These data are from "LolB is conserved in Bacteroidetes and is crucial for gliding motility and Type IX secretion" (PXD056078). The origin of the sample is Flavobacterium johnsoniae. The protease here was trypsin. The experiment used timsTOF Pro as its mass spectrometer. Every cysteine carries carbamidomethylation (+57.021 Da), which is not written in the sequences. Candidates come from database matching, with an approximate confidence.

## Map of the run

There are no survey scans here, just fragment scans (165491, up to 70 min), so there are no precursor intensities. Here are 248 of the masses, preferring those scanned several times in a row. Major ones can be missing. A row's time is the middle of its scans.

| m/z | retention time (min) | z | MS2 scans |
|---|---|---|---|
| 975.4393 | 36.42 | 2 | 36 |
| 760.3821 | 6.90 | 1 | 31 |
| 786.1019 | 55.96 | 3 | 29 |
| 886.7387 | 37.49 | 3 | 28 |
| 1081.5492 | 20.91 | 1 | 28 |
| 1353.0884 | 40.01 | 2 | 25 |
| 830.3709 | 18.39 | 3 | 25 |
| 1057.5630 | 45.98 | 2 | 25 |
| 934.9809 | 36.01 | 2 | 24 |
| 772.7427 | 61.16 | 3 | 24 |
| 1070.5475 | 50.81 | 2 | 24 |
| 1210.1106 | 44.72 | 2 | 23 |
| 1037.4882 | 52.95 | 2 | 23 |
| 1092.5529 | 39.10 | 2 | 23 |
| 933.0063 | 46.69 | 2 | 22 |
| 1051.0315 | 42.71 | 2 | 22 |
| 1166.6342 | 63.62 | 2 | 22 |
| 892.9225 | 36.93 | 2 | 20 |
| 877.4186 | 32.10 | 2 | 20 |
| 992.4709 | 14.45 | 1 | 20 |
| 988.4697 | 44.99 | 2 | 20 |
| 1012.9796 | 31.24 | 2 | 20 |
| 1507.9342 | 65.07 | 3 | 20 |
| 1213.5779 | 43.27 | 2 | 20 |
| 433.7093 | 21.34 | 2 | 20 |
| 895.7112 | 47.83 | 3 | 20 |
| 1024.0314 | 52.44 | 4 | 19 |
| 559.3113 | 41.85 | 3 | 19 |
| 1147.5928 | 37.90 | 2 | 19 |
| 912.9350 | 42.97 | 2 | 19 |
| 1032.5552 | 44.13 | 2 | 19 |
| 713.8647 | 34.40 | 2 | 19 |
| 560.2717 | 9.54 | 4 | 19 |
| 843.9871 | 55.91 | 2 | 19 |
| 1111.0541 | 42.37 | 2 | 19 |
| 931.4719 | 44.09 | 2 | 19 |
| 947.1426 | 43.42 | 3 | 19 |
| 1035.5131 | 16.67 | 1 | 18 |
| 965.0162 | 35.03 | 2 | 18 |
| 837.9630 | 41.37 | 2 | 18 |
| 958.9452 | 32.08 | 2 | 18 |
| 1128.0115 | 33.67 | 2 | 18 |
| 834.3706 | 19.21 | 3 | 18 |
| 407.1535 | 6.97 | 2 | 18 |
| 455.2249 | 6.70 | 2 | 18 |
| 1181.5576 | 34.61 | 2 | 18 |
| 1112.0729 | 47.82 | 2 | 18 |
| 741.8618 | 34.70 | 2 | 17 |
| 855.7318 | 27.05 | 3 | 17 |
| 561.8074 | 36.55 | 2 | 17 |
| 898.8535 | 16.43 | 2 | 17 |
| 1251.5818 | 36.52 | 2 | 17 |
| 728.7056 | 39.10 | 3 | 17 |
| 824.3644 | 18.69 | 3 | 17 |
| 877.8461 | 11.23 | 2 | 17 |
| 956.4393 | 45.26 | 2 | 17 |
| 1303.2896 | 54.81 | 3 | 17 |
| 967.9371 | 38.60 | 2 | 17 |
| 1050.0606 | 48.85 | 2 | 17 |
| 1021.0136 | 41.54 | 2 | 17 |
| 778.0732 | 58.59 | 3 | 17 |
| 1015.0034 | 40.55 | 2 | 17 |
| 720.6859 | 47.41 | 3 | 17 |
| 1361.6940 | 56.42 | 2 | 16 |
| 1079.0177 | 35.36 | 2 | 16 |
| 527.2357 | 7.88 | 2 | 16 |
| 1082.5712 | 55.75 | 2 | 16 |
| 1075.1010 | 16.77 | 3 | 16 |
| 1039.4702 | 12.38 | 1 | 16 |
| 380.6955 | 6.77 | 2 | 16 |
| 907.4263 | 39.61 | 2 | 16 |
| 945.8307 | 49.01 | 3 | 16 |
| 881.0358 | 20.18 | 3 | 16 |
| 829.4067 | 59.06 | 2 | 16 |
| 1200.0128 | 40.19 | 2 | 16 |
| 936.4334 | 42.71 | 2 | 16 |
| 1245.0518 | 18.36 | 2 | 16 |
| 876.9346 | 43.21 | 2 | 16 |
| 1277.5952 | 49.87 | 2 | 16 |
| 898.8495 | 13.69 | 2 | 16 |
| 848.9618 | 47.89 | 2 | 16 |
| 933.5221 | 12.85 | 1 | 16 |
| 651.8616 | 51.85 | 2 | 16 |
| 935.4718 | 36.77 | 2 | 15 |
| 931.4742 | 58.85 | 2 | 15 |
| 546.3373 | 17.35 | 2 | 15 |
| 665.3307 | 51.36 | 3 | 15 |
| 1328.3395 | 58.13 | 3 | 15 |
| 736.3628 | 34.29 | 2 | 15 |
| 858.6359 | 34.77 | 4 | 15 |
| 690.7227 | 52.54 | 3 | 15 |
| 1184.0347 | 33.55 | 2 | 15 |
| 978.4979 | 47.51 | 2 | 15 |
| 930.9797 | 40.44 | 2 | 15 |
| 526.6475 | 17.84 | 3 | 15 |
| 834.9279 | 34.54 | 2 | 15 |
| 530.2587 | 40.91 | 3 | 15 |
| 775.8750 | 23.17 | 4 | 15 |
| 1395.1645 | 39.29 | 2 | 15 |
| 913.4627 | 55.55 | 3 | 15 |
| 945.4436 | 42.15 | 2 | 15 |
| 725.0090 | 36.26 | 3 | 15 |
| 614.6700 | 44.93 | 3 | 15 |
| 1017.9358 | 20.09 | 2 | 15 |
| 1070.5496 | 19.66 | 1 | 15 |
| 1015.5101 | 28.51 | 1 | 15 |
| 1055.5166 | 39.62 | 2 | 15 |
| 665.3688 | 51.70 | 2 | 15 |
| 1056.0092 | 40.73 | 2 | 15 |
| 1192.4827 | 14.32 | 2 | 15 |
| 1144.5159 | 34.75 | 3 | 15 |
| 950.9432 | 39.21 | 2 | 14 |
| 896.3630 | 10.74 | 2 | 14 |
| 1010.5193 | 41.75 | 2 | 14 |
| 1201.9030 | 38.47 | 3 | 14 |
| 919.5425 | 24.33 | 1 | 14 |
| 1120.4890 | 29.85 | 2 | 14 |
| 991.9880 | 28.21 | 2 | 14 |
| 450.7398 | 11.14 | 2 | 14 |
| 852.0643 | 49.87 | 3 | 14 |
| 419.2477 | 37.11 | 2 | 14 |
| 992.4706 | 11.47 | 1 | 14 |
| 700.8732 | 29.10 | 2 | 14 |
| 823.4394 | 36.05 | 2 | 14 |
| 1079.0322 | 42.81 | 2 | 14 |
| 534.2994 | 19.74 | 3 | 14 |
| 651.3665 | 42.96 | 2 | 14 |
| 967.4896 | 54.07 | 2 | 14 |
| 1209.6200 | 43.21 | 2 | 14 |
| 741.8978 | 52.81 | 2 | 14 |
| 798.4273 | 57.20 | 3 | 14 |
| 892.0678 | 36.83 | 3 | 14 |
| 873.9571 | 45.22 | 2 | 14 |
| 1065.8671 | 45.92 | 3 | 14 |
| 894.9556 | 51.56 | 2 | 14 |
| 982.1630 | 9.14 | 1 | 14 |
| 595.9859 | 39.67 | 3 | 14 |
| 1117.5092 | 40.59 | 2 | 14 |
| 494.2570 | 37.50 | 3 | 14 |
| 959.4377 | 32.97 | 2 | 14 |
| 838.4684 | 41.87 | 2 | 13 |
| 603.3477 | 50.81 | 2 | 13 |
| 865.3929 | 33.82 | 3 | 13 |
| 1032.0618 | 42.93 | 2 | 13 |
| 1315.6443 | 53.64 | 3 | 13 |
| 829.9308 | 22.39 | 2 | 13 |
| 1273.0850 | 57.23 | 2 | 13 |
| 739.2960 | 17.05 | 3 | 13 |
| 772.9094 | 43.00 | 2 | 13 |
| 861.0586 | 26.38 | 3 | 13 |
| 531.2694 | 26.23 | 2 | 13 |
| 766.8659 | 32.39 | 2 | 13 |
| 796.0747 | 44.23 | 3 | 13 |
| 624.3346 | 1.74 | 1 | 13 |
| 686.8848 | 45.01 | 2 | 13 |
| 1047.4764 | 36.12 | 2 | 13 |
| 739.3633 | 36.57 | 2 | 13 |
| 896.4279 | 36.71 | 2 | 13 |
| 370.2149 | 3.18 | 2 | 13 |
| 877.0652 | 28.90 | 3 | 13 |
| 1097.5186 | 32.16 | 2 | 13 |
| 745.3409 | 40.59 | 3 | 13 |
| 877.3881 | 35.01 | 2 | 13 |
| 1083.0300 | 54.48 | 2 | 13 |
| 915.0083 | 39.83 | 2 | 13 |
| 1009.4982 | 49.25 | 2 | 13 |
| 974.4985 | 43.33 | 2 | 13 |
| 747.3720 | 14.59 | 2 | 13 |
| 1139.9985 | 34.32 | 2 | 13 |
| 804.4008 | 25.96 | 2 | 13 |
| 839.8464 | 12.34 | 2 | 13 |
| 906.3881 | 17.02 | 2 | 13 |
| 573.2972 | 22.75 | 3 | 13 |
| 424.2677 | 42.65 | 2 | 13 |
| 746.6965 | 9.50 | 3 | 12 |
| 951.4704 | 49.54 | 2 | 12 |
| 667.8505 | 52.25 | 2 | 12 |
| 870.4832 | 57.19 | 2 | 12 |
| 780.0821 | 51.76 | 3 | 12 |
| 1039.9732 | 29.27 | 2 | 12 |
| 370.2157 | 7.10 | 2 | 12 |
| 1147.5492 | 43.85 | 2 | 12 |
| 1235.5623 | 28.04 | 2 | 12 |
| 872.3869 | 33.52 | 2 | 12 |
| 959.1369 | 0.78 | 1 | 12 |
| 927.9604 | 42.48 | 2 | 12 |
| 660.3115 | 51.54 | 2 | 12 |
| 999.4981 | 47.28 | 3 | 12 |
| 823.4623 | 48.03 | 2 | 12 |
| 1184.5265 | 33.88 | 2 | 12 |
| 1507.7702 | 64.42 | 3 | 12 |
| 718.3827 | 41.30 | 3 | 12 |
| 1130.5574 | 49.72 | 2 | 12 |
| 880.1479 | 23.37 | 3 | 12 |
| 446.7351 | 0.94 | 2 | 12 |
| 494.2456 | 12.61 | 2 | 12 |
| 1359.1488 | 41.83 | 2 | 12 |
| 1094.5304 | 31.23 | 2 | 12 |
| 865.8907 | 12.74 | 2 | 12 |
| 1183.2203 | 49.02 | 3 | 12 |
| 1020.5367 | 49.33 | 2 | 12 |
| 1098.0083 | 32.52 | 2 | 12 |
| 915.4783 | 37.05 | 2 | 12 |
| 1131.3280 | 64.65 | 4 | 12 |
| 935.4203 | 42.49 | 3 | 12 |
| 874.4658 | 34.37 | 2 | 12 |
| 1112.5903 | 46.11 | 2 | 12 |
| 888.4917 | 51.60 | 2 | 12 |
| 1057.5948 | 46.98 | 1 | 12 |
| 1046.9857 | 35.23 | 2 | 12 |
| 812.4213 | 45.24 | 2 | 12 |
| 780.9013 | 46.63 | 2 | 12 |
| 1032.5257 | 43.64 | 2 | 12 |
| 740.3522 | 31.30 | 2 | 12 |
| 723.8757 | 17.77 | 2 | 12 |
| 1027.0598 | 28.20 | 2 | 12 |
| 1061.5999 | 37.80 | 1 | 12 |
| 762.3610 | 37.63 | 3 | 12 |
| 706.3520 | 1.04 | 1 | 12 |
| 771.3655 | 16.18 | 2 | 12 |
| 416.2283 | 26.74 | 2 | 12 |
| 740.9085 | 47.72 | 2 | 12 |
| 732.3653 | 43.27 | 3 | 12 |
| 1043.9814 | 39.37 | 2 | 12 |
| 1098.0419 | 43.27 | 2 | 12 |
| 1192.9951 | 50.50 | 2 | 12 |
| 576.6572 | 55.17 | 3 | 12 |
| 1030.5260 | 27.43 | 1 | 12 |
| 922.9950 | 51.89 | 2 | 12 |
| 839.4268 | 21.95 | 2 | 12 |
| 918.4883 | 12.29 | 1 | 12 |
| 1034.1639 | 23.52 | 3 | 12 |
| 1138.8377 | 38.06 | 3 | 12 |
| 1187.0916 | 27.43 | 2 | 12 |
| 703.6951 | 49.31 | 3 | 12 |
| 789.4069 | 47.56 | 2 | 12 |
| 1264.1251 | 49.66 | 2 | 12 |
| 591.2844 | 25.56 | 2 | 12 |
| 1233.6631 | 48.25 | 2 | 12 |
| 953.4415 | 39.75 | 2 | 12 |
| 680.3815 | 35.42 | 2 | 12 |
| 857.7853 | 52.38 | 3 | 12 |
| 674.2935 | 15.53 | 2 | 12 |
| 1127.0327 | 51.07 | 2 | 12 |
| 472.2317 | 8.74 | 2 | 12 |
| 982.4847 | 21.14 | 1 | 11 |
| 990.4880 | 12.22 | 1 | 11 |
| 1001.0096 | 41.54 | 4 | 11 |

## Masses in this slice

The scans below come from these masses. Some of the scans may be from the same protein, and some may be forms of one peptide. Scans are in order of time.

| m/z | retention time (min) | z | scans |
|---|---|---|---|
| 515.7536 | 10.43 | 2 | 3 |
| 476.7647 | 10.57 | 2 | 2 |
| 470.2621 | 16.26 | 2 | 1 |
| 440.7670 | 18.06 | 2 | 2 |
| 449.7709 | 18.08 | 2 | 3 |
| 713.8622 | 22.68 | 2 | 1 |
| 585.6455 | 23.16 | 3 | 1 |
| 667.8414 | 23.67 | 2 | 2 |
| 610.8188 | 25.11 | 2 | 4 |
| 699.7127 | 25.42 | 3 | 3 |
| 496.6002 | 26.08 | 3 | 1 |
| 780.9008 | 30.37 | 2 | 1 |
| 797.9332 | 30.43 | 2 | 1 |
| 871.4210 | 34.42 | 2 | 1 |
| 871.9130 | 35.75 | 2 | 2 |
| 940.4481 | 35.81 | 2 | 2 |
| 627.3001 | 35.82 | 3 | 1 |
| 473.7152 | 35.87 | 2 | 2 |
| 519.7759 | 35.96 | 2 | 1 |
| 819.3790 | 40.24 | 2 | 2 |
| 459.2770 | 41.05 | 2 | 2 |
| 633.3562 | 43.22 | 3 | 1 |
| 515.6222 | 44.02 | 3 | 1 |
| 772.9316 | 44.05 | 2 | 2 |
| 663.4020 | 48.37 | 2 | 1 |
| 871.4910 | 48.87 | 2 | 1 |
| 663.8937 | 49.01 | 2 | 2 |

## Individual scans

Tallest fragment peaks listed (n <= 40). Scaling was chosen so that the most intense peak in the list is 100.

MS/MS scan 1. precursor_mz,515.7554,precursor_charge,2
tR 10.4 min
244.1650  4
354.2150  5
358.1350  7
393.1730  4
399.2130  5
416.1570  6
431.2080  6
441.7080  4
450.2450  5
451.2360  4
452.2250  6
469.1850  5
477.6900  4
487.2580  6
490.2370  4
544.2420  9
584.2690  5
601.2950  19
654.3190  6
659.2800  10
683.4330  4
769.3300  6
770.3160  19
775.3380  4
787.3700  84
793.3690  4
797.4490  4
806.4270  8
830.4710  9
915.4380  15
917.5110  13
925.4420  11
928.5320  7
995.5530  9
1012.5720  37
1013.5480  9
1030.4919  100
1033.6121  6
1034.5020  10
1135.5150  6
Peaks accounted for: 244.17: y2 +PK, 487.26: y4 +DQ, 601.30: y5 +N, 787.37: y6 +W, 544.24: b4, 659.28: b5 +D, 354.22: y3-18, 584.27: y5-17, 769.33: b6-18, 770.32: b6-17, 1030.49: precursor, 358.14: internal-NDQ, 416.16: internal-WND
Possible sequences:
1. DKWNDQPK, probability 99%

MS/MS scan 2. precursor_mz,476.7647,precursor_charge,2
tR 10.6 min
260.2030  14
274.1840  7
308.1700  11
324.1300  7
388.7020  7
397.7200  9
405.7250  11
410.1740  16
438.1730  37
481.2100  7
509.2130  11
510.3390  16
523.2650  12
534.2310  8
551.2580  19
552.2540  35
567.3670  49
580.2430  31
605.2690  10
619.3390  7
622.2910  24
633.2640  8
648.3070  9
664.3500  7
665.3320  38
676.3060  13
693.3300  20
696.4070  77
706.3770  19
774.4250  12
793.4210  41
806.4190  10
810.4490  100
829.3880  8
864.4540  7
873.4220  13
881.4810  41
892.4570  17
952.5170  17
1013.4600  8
Peaks accounted for: 510.34: y4, 567.37: y5 +G, 696.41: y6 +E, 810.45: y7 +N, 405.73: y7(2+), 881.48: y8 +A, 580.24: b6, 693.33: b7 +I, 806.42: b8 +I, 793.42: y7-17, 864.45: y8-17, 676.31: b7-17, 552.25: a6, 665.33: a7, 952.52: precursor, 308.17: internal-GHI, 324.13: internal-EGH, 438.17: internal-NEGH
Possible sequences:
1. AANEGHIIK, probability 99%

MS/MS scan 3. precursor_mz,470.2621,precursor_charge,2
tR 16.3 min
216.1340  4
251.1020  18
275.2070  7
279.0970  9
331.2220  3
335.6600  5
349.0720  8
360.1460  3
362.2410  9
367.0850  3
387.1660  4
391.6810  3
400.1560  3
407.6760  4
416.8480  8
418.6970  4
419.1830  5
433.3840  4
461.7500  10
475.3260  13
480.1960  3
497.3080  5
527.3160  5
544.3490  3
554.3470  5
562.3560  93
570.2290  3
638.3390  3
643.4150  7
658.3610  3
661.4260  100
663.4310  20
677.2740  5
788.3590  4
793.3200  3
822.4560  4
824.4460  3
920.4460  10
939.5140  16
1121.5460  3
Peaks accounted for: 275.21: y2 +KK, 362.24: y3 +S, 475.33: y4 +L, 562.36: y5 +S, 661.43: y6 +V, 331.22: y6(2+), 279.10: b2 +DY, 544.35: y5-18, 643.42: y6-18, 251.10: a2, 461.75: precursor-17(2+), 939.51: precursor, 216.13: internal-SK
Possible sequences:
1. DYVSLSKK, probability 99%

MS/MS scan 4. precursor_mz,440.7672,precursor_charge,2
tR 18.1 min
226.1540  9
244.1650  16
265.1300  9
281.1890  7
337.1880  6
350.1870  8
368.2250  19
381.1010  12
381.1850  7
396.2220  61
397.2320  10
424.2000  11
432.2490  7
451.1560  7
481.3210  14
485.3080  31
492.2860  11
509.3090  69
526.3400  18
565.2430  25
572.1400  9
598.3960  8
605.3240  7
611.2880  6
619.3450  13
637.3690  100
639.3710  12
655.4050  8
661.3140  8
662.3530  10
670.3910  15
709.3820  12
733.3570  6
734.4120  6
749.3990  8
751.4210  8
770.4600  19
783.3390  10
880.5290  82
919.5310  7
Peaks accounted for: 244.17: y2 +PK, 485.31: y4 +IQ, 598.40: y5 +I, 396.22: b4, 509.31: b5 +I, 637.37: b6 +Q, 734.41: b7 +P, 226.15: y2-18, 368.23: y7-17(2+), 265.13: b3-18, 492.29: b5-17, 619.35: b6-18, 432.25: precursor-17(2+), 880.53: precursor
Possible sequences:
1. QT[Dehydrated]AIIQPK, probability 85%

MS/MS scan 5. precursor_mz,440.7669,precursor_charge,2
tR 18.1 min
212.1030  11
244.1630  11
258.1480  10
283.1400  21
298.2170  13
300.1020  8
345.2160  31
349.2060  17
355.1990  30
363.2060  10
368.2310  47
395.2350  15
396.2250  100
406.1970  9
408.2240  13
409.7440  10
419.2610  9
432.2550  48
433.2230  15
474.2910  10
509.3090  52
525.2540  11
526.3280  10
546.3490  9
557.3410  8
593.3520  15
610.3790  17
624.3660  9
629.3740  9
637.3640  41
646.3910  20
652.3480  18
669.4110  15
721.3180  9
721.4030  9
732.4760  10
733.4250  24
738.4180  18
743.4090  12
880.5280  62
Same neutral mass and time as scan 4, whose b4, b5, b6 and y2 are here too. So this is probably the same peptide, though this scan can't settle it alone.
Peaks accounted for: nothing assigned
Possible sequences: no reliable match

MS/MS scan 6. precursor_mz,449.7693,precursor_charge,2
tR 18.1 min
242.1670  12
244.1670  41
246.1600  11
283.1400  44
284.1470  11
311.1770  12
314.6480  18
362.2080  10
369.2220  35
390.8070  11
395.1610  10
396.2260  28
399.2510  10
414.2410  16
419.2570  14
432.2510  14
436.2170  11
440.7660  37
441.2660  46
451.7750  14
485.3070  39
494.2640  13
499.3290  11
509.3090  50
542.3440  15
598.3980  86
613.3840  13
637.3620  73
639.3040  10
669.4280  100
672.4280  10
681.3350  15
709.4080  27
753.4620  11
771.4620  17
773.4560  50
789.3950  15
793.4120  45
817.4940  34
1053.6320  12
Against scan 4, the neutral mass is about 18.00 Da heavier. Recurring here: that scan's y2, y4 and y5.
Peaks accounted for: 244.17: y2 +PK, 485.31: y4 +IQ, 598.40: y5 +I, 669.43: y6 +A, 414.24: b4, 753.46: y7-17, 283.14: b3-18, 396.23: b4-18, 509.31: b5-18, 637.36: b6-18, 440.77: precursor-18(2+), 441.27: precursor-17(2+)
Possible sequences:
1. QTAIIQPK, probability 99%

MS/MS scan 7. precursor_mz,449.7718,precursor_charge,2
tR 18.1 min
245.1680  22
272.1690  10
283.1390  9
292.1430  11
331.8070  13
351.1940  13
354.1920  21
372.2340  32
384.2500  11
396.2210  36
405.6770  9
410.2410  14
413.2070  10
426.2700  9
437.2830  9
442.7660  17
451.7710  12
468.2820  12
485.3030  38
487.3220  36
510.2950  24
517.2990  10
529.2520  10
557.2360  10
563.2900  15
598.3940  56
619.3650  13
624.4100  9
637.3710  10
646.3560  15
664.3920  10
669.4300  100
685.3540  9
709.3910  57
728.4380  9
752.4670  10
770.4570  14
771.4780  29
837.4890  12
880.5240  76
The same precursor as scan 6 and at about the same time. The peaks in common include that scan's y4, y5 and y6.
Peaks accounted for: 485.30: y4, 598.39: y5 +I, 669.43: y6 +A, 468.28: y4-17, 752.47: y7-18, 283.14: b3-18, 396.22: b4-18, 510.30: b5-17, 637.37: b6-18, 426.27: internal-AIIQ
Possible sequences:
1. QTAIIQPK, probability 90%

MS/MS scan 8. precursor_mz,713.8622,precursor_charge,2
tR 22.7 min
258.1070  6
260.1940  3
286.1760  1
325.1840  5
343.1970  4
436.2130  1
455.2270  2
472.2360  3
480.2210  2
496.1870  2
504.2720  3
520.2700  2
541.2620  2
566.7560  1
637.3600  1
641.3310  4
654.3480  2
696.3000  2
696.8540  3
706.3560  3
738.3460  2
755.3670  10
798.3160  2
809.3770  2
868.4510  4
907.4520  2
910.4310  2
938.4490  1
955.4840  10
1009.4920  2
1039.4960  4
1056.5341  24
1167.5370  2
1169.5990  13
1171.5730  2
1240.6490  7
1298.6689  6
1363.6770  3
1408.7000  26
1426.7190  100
Peaks accounted for: 260.19: y2 +IK, 504.27: y4 +DE, 641.33: y5 +H, 755.37: y6 +N, 868.45: y7 +L, 955.48: y8 +S, 1056.53: y9 +T, 1169.60: y10 +I, 1240.65: y11 +A, 258.11: b3 +EGA, 472.24: b5 +IT, 1167.54: b11, 738.35: y6-17, 938.45: y8-17, 1039.50: y9-17, 541.26: b6-18, 654.35: b7-18, 1426.72: precursor, 286.18: internal-AIT, 343.20: internal-GAIT, 480.22: internal-LNHD
Possible sequences:
1. EGAITSLNHDEIK, probability 99%

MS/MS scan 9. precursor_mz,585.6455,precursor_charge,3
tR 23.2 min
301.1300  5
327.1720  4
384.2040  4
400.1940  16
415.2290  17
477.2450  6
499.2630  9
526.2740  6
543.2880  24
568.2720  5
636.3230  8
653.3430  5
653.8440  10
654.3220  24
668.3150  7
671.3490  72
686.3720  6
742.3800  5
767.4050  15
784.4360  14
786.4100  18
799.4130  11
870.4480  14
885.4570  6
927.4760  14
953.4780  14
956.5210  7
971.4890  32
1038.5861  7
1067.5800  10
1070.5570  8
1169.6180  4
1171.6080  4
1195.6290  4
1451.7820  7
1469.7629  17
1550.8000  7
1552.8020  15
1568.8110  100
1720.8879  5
Peaks accounted for: 415.23: y4, 543.29: y5 +Q, 671.35: y6 +Q, 784.44: y7 +L, 956.52: y9 +AT, 1070.56: y11 +GG, 1169.62: y12 +V, 653.84: y13(2+) +H, 1469.76: y14 +Y, 1568.81: y15 +V, 742.38: b7, 799.41: b8 +G, 870.45: b9 +A, 971.49: b10 +T, 654.32: y6-17, 767.41: y7-17, 384.20: y7-17(2+), 1550.80: y15-18, 953.48: b10-18, 477.25: b10-18(2+), 1195.63: b12-17, 301.13: internal-YH, 400.19: internal-VYH, 499.26: internal-VVYH
Possible sequences:
1. SVVYHVGGATLQQGNPK, probability 99%

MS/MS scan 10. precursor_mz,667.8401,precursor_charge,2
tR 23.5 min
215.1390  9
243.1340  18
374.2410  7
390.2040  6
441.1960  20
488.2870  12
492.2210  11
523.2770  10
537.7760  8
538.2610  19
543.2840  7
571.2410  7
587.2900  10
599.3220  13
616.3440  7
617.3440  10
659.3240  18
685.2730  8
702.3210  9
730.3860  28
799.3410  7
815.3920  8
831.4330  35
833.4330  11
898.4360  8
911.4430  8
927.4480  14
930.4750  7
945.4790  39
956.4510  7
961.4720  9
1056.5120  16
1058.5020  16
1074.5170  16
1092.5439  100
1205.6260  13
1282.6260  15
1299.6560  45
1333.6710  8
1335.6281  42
Peaks accounted for: 374.24: y3 +IKN, 488.29: y4 +N, 616.34: y5 +Q, 730.39: y6 +N, 831.43: y7 +T, 945.48: y8 +N, 1092.54: y9 +F, 1205.63: y10 +I, 243.13: b2 +EI, 390.20: b3 +F, 1074.52: b9, 599.32: y5-17, 537.78: y9-18(2+), 538.26: y9-17(2+), 587.29: b5-18, 1056.51: b9-18, 215.14: a2, 659.32: precursor-17(2+)
Possible sequences:
1. EIFNTNQNIKN, probability 99%

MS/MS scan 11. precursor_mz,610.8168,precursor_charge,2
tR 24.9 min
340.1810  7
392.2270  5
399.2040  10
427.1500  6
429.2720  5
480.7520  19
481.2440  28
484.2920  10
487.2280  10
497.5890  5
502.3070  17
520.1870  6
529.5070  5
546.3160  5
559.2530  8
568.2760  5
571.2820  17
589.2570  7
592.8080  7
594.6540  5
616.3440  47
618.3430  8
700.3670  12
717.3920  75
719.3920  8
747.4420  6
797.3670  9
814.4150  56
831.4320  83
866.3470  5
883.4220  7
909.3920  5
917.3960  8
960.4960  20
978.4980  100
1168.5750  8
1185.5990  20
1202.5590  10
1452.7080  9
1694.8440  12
Compared with scan 10, the neutral mass is about 114.05 Da lighter. Shifted by that mass: scan 10's y5 to 502.31 (y4 here), y6 to 616.34 (y5 here), y7 to 717.39 (y6 here), y8 to 831.43 (y7 here), y9 to 978.50 (y8 here).
Peaks accounted for: 502.31: y4, 616.34: y5 +N, 717.39: y6 +T, 831.43: y7 +N, 978.50: y8 +F, 484.29: y4-18, 700.37: y6-17, 814.42: y7-17, 960.50: y8-18, 480.75: y8-18(2+), 481.24: y8-17(2+), 487.23: b4-17
Possible sequences:
1. EIFNTNQNIK, probability 99%

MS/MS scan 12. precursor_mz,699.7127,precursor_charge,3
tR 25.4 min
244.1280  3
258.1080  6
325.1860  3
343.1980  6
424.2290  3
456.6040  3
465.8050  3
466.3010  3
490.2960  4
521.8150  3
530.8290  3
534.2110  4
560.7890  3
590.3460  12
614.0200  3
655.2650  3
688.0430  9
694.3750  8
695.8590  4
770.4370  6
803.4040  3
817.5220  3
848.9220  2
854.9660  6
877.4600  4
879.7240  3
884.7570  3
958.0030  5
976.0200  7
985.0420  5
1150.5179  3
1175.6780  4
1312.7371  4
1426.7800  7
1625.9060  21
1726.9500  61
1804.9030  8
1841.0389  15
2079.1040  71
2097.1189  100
Compared with scan 8, the neutral mass is about 670.41 Da heavier. Shared peaks include scan 8's b3. Shifted by that mass: that scan's y8 to 1625.91 (y14 here), y9 to 1726.95 (y15 here).
Peaks accounted for: 590.35: y5, 817.52: y7 +KV, 465.81: y8(2+) +I, 1625.91: y14, 1726.95: y15 +T, 614.02: y16(3+) +I, 258.11: b3 +EGA, 976.02: b18(2+), 521.82: y9-17(2+), 854.97: y15-18(2+), 1150.52: b11-17, 695.86: b13-18(2+), 1804.90: b17-18, 343.20: internal-VDK
Possible sequences:
1. EGAITSLNHDEIKVTVDKK, probability 90%

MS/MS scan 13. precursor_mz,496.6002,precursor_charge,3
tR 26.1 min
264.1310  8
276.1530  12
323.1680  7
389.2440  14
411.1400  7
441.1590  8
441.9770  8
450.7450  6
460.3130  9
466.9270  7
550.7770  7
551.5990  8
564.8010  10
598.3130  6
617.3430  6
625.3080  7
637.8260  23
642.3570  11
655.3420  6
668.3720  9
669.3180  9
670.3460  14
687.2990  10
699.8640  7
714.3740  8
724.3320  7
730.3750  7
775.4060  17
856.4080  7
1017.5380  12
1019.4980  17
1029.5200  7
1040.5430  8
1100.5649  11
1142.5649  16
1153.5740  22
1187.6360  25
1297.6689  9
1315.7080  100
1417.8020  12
Peaks accounted for: 276.15: y2 +EK, 389.24: y3 +I, 775.41: y6 +EWA, 1017.54: y8 +NK, 1187.64: y10 +GL, 1315.71: y12 +GA, 1297.67: y12-18, 699.86: y13-18(2+), 598.31: b12-17(2+)
Possible sequences:
1. ATGAGLNKEWAIEK, probability 90%

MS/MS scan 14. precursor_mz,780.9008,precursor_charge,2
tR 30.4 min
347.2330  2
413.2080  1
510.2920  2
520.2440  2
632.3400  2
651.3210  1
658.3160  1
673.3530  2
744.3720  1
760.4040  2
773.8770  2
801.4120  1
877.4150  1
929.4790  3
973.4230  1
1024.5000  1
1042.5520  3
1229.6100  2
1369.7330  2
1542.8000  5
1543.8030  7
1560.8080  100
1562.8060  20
Peaks accounted for: 347.23: y3 +TVK, 510.29: y4 +Y, 673.35: y5 +Y, 801.41: y6 +Q, 929.48: y7 +Q, 1042.55: y8 +I, 632.34: b5, 760.40: b6 +Q, 658.32: b10(2+), 1560.81: precursor
Possible sequences:
1. KDFQIQQYYTVK, probability 90%

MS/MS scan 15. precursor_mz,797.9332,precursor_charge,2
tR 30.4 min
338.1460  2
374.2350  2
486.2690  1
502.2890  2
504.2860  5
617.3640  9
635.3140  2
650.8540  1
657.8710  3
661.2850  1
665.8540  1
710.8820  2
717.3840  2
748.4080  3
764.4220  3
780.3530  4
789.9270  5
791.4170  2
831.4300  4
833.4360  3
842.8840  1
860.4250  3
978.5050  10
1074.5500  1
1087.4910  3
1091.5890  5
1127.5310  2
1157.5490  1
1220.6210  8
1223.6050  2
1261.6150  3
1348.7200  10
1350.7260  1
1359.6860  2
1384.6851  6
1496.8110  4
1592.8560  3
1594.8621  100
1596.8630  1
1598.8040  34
Against scan 11, the neutral mass is about 374.23 Da heavier. Recurring here: that scan's y6, y7 and y8.
Peaks accounted for: 374.24: y3 +NIK, 502.29: y4 +Q, 717.38: y6 +TN, 831.43: y7 +N, 978.51: y8 +F, 1091.59: y9 +I, 1220.62: y10 +E, 1348.72: y11 +K, 748.41: y12(2+) +F, 504.29: b4, 617.36: b5 +I, 764.42: b6 +F, 1074.55: y9-17, 665.85: y11-18(2+), 486.27: b4-18, 1594.86: precursor
Possible sequences:
1. VFKEIFNTNQNIK, probability 99%

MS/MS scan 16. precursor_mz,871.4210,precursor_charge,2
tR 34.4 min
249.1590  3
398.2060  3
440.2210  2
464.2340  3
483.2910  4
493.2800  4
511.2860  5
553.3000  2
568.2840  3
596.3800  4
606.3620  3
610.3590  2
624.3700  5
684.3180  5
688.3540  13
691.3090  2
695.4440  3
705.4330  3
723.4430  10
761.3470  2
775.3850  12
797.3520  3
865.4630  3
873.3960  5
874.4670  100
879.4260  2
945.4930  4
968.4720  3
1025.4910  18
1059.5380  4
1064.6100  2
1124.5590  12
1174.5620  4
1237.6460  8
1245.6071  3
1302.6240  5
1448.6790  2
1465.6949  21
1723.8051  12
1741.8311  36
Peaks accounted for: 688.35: y6, 775.39: y7 +S, 945.49: y9 +GL, 1059.54: y10 +N, 1174.56: y11 +D, 1245.61: y12 +A, 1302.62: y13 +G, 1465.69: y14 +Y, 440.22: b3 +YLY, 568.28: b5 +GA, 797.35: b7 +DN, 1448.68: b14-18, 249.16: a2, 1741.83: precursor
Possible sequences:
1. YLYGADNGLSPSDIEK, probability 99%

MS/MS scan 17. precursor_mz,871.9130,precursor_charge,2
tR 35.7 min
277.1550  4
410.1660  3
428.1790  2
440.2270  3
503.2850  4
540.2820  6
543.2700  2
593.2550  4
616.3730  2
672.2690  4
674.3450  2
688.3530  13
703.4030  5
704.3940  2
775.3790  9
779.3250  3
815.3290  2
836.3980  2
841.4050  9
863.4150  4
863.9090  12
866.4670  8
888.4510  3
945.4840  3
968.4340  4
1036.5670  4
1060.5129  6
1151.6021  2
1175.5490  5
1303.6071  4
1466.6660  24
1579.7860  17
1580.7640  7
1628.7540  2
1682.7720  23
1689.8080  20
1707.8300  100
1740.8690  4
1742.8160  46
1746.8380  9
Relative to scan 16, this peptide measures about 0.98 Da heavier. Recurring here: scan 16's y6, y7 and y9. Shifted by that mass: that scan's y10 to 1060.51, y11 to 1175.55, y13 to 1303.61, y14 to 1466.67.
Peaks accounted for: 688.35: y6, 775.38: y7 +S, 888.45: y8 +L, 945.48: y9 +G, 1060.51: y10 +N[Deamidated], 1175.55: y11 +D, 1303.61: y13 +GA, 1466.67: y14 +Y, 277.16: b2 +YL, 968.43: b9, 1742.82: precursor
Possible sequences:
1. YLYGADN[Deamidated]GLSPSDIEK, probability 98%

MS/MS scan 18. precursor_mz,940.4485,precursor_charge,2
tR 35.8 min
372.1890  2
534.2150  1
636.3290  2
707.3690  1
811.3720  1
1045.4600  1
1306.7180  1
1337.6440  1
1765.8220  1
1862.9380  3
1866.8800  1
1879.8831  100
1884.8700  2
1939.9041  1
Peaks accounted for: 636.33: y6, 707.37: y7 +A, 1765.82: y16, 372.19: b3 +NKE, 811.37: b6 +YFE, 1045.46: b8 +YA, 1879.88: precursor
Possible sequences:
1. NKEYFEYAGAAGGFIDK, probability 90%

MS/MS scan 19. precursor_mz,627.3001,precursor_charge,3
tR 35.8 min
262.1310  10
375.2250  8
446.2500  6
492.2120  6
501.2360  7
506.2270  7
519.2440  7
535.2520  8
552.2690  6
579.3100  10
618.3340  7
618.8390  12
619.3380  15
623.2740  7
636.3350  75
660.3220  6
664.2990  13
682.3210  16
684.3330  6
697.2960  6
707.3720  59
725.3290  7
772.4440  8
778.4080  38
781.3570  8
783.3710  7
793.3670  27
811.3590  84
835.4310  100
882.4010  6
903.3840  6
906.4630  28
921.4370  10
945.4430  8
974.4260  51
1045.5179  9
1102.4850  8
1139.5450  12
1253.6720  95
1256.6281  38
The same neutral mass as scan 18, in a different charge state and at about the same time. Recurring here: scan 18's b6, y6 and y7.
Peaks accounted for: 375.23: y3 +IDK, 579.31: y5 +GF, 636.34: y6 +G, 707.37: y7 +A, 778.41: y8 +A, 835.43: y9 +G, 906.46: y10 +A, 535.25: b4, 682.32: b5 +F, 811.36: b6 +E, 974.43: b7 +Y, 1102.49: b9 +AG, 783.37: a6
Possible sequences:
1. NKEYFEYAGAAGGFIDK, probability 99%

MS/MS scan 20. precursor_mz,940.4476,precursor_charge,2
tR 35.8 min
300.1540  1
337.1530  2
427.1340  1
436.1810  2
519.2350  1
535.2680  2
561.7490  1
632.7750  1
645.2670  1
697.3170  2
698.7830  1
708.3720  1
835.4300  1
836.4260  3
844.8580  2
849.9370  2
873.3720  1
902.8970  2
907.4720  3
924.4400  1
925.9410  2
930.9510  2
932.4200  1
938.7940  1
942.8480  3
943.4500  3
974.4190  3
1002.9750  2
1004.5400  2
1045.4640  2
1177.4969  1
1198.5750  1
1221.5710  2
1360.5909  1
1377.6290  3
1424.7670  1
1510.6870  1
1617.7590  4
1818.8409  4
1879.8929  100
Peaks accounted for: 835.43: y9, 535.27: y11(2+) +YA, 1198.58: y12 +E, 974.42: b7, 1045.46: b8 +A, 1879.89: precursor
Possible sequences:
1. NKEYFEYAGAAGGFIDK, probability 90%

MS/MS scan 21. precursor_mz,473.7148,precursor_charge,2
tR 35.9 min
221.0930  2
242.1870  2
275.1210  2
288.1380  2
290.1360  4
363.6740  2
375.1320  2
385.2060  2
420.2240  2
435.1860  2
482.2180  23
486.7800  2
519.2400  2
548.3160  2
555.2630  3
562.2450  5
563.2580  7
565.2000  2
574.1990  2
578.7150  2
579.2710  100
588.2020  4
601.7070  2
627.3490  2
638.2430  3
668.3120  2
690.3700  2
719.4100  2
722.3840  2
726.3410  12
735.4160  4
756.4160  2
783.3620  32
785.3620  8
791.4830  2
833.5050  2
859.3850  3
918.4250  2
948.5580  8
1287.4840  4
Peaks accounted for: 482.22: y3 +FCR, 579.27: y4 +P, 290.14: y4(2+), 726.34: y5 +F, 363.67: y5(2+), 783.36: y6 +G, 221.09: b2 +YG, 562.25: y4-17
Possible sequences:
1. YGFPFCR, probability 99%

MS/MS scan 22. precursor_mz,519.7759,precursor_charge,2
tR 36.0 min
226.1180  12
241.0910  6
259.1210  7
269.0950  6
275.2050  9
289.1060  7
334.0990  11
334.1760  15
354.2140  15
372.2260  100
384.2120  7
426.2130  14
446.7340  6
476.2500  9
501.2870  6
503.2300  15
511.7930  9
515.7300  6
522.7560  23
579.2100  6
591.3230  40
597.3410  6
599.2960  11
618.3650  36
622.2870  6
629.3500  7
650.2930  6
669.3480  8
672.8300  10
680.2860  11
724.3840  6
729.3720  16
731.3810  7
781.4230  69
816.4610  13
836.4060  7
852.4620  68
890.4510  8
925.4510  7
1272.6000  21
Peaks accounted for: 372.23: y3 +PQK, 618.37: y5 +VF, 781.42: y6 +Y, 852.46: y7 +A, 354.21: y3-18, 226.12: internal-PQ, 334.18: internal-AYV
Possible sequences:
1. WAYVFPQK, probability 99%

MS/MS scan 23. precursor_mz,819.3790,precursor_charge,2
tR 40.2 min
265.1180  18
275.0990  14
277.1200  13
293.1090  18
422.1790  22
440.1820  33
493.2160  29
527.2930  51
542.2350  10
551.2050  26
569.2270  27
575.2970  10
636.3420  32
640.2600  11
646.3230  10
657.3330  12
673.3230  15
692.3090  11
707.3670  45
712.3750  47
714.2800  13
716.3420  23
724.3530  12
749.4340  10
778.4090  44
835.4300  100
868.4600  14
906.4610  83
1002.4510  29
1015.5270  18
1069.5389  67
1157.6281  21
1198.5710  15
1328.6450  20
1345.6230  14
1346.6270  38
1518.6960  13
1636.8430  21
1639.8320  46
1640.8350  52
Relative to scan 19, this peptide measures about 242.14 Da lighter. The peaks in common include scan 19's y6, y7, y8, y9 and y10. Shifted by that mass: scan 19's b4 to 293.11 (b2 here), b5 to 440.18 (b3 here), b6 to 569.23 (b4 here).
Peaks accounted for: 636.34: y6, 707.37: y7 +A, 778.41: y8 +A, 835.43: y9 +G, 906.46: y10 +A, 1069.54: y11 +Y, 1198.57: y12 +E, 1345.62: y13 +F, 673.32: y13(2+), 293.11: b2 +EY, 440.18: b3 +F, 569.23: b4 +E, 275.10: b2-18, 422.18: b3-18, 551.21: b4-18, 714.28: b5-18, 265.12: a2, 277.12: internal-FE
Possible sequences:
1. EYFEYAGAAGGFIDK, probability 99%

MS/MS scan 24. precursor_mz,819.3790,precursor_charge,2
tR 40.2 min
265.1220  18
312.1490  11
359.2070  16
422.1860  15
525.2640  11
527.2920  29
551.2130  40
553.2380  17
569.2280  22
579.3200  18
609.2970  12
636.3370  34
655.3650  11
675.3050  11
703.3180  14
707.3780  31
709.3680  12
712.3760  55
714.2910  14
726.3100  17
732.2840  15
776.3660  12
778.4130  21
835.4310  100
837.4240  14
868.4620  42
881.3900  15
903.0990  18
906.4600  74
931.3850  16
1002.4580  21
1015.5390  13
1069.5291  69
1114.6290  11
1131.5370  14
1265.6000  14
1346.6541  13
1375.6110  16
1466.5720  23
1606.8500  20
The same precursor as scan 23 and at about the same time. The peaks in common include scan 23's b4, y6, y7, y8, y9, y10 and y11.
Peaks accounted for: 579.32: y5, 636.34: y6 +G, 707.38: y7 +A, 778.41: y8 +A, 835.43: y9 +G, 906.46: y10 +A, 1069.53: y11 +Y, 569.23: b4, 732.28: b5 +Y, 931.39: b8 +AGA, 551.21: b4-18, 714.29: b5-18, 265.12: a2
Possible sequences:
1. EYFEYAGAAGGFIDK, probability 99%

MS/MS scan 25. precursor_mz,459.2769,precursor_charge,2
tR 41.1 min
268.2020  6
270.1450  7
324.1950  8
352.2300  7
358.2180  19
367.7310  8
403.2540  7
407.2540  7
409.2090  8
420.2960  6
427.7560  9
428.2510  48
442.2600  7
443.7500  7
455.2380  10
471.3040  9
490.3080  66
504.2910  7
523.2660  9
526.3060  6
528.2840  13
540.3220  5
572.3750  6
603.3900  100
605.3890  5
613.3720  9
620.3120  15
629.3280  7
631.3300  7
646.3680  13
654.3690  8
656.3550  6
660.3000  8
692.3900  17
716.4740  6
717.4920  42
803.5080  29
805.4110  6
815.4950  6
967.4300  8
Peaks accounted for: 490.31: y4, 603.39: y5 +L, 716.47: y6 +L, 803.51: y7 +S, 428.25: b4, 654.37: b6-18, 358.22: internal-LLM, 471.30: internal-LLML
Possible sequences:
1. NSLLMLVK, probability 99%

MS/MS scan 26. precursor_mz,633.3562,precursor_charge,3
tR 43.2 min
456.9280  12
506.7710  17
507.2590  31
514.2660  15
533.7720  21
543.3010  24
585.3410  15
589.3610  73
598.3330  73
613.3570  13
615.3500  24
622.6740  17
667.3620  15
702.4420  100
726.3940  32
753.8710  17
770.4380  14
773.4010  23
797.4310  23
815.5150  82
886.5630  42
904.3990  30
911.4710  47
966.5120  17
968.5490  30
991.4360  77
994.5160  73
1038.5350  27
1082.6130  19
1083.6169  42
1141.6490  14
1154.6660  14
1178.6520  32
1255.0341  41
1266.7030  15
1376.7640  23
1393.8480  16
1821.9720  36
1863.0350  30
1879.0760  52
Peaks accounted for: 589.36: y5, 702.44: y6 +L, 886.56: y8 +AI, 598.33: b5, 726.39: b6 +Q, 797.43: b7 +A, 911.47: b8 +N, 506.77: b9(2+) +T, 994.52: b9-18, 533.77: b10-17(2+)
Possible sequences:
1. RQVDVQANTAILTELVK, probability 90%

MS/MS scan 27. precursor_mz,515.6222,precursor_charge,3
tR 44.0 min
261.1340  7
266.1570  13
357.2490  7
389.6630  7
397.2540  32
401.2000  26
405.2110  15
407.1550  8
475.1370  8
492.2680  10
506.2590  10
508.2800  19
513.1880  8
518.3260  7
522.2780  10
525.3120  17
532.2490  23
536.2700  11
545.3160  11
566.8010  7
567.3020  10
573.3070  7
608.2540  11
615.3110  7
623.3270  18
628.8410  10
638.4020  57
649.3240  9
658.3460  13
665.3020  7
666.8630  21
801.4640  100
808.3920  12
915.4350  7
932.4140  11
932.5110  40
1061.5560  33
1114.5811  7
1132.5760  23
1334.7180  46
Peaks accounted for: 397.25: y3 +IHK, 525.31: y4 +Q, 638.40: y5 +I, 801.46: y6 +Y, 932.51: y7 +M, 1061.56: y8 +E, 1132.58: y9 +A, 566.80: y9(2+), 623.33: y10(2+) +L, 666.86: y11(2+) +S, 508.28: y4-17, 522.28: y8-18(2+), 1114.58: y9-18, 658.35: y11-17(2+)
Possible sequences:
1. VISLAEMYIQIHK, probability 99%

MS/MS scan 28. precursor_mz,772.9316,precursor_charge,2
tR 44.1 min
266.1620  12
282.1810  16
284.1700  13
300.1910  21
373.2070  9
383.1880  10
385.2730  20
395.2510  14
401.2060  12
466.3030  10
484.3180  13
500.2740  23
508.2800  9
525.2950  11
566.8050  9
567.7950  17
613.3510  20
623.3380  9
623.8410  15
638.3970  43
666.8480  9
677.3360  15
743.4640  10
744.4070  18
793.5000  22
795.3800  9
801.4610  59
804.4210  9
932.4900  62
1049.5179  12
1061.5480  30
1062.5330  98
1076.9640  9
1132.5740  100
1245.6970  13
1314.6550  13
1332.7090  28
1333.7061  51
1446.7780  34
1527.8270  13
The same neutral mass as scan 27, at another charge and at about the same time. Recurring here: that scan's y5, y6, y7, y8, y9, y9(2+), y10(2+) and y11(2+).
Peaks accounted for: 284.17: y2 +HK, 638.40: y5 +IQI, 801.46: y6 +Y, 932.49: y7 +M, 1061.55: y8 +E, 1132.57: y9 +A, 566.81: y9(2+), 623.34: y10(2+) +L, 1332.71: y11 +S, 666.85: y11(2+), 300.19: b3 +VIS, 484.32: b5 +LA, 613.35: b6 +E, 744.41: b7 +M, 266.16: y2-18, 508.28: y4-17, 282.18: b3-18, 466.30: b5-18
Possible sequences:
1. VISLAEMYIQIHK, probability 99%

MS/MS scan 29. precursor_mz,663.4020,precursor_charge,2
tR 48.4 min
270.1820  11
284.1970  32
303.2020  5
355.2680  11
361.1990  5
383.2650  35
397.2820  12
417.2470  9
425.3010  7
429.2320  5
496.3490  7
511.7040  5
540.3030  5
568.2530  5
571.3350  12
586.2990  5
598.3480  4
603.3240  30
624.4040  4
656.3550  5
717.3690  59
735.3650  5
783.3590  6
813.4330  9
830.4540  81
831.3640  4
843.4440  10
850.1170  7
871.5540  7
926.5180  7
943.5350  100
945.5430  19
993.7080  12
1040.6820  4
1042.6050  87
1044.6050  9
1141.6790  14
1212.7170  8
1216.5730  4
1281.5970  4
Peaks accounted for: 303.20: y3 +GVK, 417.25: y4 +N, 603.32: y5 +W, 717.37: y6 +N, 830.45: y7 +L, 943.54: y8 +I, 1042.61: y9 +V, 1141.68: y10 +V, 571.34: y10(2+), 1212.72: y11 +A, 284.20: b3 +IAV, 383.27: b4 +V, 496.35: b5 +I, 586.30: y5-17, 813.43: y7-17, 926.52: y8-17, 598.35: y11-17(2+), 355.27: a4, 270.18: internal-AVV
Possible sequences:
1. IAVVILNWNGVK, probability 99%

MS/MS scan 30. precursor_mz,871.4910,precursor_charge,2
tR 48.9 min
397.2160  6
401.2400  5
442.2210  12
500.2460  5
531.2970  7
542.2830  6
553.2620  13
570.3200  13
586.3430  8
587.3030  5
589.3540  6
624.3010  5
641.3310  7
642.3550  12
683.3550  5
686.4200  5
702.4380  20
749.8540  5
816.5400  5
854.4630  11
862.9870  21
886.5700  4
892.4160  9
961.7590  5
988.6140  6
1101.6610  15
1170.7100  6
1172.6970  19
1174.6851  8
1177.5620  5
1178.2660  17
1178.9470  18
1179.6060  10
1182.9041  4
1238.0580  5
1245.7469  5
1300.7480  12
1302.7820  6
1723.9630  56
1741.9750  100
Compared with scan 26, the neutral mass is about 156.08 Da lighter. Shared peaks include that scan's y5, y6 and y8.
Peaks accounted for: 589.35: y5, 702.44: y6 +L, 886.57: y8 +AI, 1101.66: y10 +NT, 1172.70: y11 +A, 1300.75: y12 +Q, 442.22: b4, 641.33: b6 +QA, 642.36: y12-17(2+), 553.26: b5-17, 624.30: b6-17, 862.99: precursor-17(2+), 1741.98: precursor
Possible sequences:
1. QVDVQANTAILTELVK, probability 90%

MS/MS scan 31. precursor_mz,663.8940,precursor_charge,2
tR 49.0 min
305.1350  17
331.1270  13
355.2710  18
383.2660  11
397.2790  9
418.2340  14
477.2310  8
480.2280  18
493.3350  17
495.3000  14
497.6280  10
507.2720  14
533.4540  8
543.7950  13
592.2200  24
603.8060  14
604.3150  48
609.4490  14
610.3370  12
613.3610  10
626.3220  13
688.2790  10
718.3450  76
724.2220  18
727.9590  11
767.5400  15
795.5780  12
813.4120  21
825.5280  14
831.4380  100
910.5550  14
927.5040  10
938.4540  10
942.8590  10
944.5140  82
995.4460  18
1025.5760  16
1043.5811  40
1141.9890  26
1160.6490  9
Compared with scan 29, the neutral mass is about 0.98 Da heavier. Recurring here: that scan's b4. Moved by the same mass: that scan's y4 to 418.23, y5 to 604.32, y6 to 718.35, y7 to 831.44, y8 to 944.51.
Peaks accounted for: 418.23: y4, 604.32: y5 +W, 718.35: y6 +N, 831.44: y7 +L, 944.51: y8 +I, 1043.58: y9 +V, 383.27: b4, 927.50: y8-17, 355.27: a4
Possible sequences:
1. IAVVILNWN[Deamidated]GVK, probability 90%

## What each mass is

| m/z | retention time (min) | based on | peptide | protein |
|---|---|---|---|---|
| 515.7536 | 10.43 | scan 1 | DKWNDQPK | Lipopolysaccharide biosynthesis protein (A5FN30) |
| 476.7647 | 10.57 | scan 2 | AANEGHIIK | Candidate beta-D/alpha-L-glycosyltransferase Glycosyltransferase family 2 (A5FFS1) |
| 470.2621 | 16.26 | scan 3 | DYVSLSKK | Hypothetical lipoprotein (A5FK44) |
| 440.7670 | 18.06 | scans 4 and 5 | QT[Dehydrated]AIIQPK | Candidate beta-D/alpha-L-glycosyltransferase Glycosyltransferase family 2 (A5FFS1) |
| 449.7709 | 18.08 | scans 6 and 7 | QTAIIQPK | Candidate beta-D/alpha-L-glycosyltransferase Glycosyltransferase family 2 (A5FFS1) |
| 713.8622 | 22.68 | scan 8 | EGAITSLNHDEIK | Hypothetical lipoprotein (A5FK44) |
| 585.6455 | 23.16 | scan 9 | SVVYHVGGATLQQGNPK | Candidate beta-D/alpha-L-glycosyltransferase Glycosyltransferase family 2 (A5FFS1) |
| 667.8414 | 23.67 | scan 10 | EIFNTNQNIKN | Candidate beta-D/alpha-L-glycosyltransferase Glycosyltransferase family 2 (A5FFS1) |
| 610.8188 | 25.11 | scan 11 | EIFNTNQNIK | Candidate beta-D/alpha-L-glycosyltransferase Glycosyltransferase family 2 (A5FFS1) |
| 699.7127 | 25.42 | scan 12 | EGAITSLNHDEIKVTVDKK | Hypothetical lipoprotein (A5FK44) |
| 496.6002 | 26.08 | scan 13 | ATGAGLNKEWAIEK | Hypothetical lipoprotein (A5FK44) |
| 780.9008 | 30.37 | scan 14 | KDFQIQQYYTVK | Candidate beta-D/alpha-L-glycosyltransferase Glycosyltransferase family 2 (A5FFS1) |
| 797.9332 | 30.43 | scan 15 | VFKEIFNTNQNIK | Candidate beta-D/alpha-L-glycosyltransferase Glycosyltransferase family 2 (A5FFS1) |
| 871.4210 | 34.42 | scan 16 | YLYGADNGLSPSDIEK | Hypothetical lipoprotein (A5FK44) |
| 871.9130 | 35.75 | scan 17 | YLYGADN[Deamidated]GLSPSDIEK | Hypothetical lipoprotein (A5FK44) |
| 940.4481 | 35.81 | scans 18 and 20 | NKEYFEYAGAAGGFIDK | Candidate beta-D/alpha-L-glycosyltransferase Glycosyltransferase family 2 (A5FFS1) |
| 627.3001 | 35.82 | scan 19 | NKEYFEYAGAAGGFIDK | Candidate beta-D/alpha-L-glycosyltransferase Glycosyltransferase family 2 (A5FFS1) |
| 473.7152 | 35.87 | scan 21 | YGFPFCR | Candidate beta-D/alpha-L-glycosyltransferase Glycosyltransferase family 2 (A5FFS1) |
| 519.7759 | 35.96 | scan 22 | WAYVFPQK | Hypothetical lipoprotein (A5FK44) |
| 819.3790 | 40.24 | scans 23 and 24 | EYFEYAGAAGGFIDK | Candidate beta-D/alpha-L-glycosyltransferase Glycosyltransferase family 2 (A5FFS1) |
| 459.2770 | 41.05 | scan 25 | NSLLMLVK | Candidate beta-D/alpha-L-glycosyltransferase Glycosyltransferase family 2 (A5FFS1) |
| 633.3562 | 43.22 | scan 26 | RQVDVQANTAILTELVK | Lipopolysaccharide biosynthesis protein (A5FN30) |
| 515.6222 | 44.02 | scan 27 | VISLAEMYIQIHK | Lipopolysaccharide biosynthesis protein (A5FN30) |
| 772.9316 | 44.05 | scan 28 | VISLAEMYIQIHK | Lipopolysaccharide biosynthesis protein (A5FN30) |
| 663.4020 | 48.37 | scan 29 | IAVVILNWNGVK | Candidate beta-D/alpha-L-glycosyltransferase Glycosyltransferase family 2 (A5FFS1) |
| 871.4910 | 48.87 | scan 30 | QVDVQANTAILTELVK | Lipopolysaccharide biosynthesis protein (A5FN30) |
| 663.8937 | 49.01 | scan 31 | IAVVILNWN[Deamidated]GVK | Candidate beta-D/alpha-L-glycosyltransferase Glycosyltransferase family 2 (A5FFS1) |

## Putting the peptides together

- Scans 1, 26, 27, 28 and 30: 4 peptides of Lipopolysaccharide biosynthesis protein (Fjoh_0352, A5FN30). These scans cover residues 124-136, 139-146 and 277-293 of its 357 residues.
- Scans 2, 4, 6, 7, 9, 10, 11, 14, 15, 18, 19, 20, 21, 23, 24, 25, 29 and 31: 12 peptides of Candidate beta-D/alpha-L-glycosyltransferase Glycosyltransferase family 2 (Fjoh_2920, A5FFS1). These scans cover residues 4-15, 108-115, 121-144, 202-210, 215-231, 239-246, 302-313 and 326-339 of its 339 residues.
- Scans 3, 8, 12, 13, 16, 17 and 22: 6 peptides of Hypothetical lipoprotein (Fjoh_1393, A5FK44). These scans cover residues 70-96, 227-234, 274-289 and 439-452 of its 456 residues.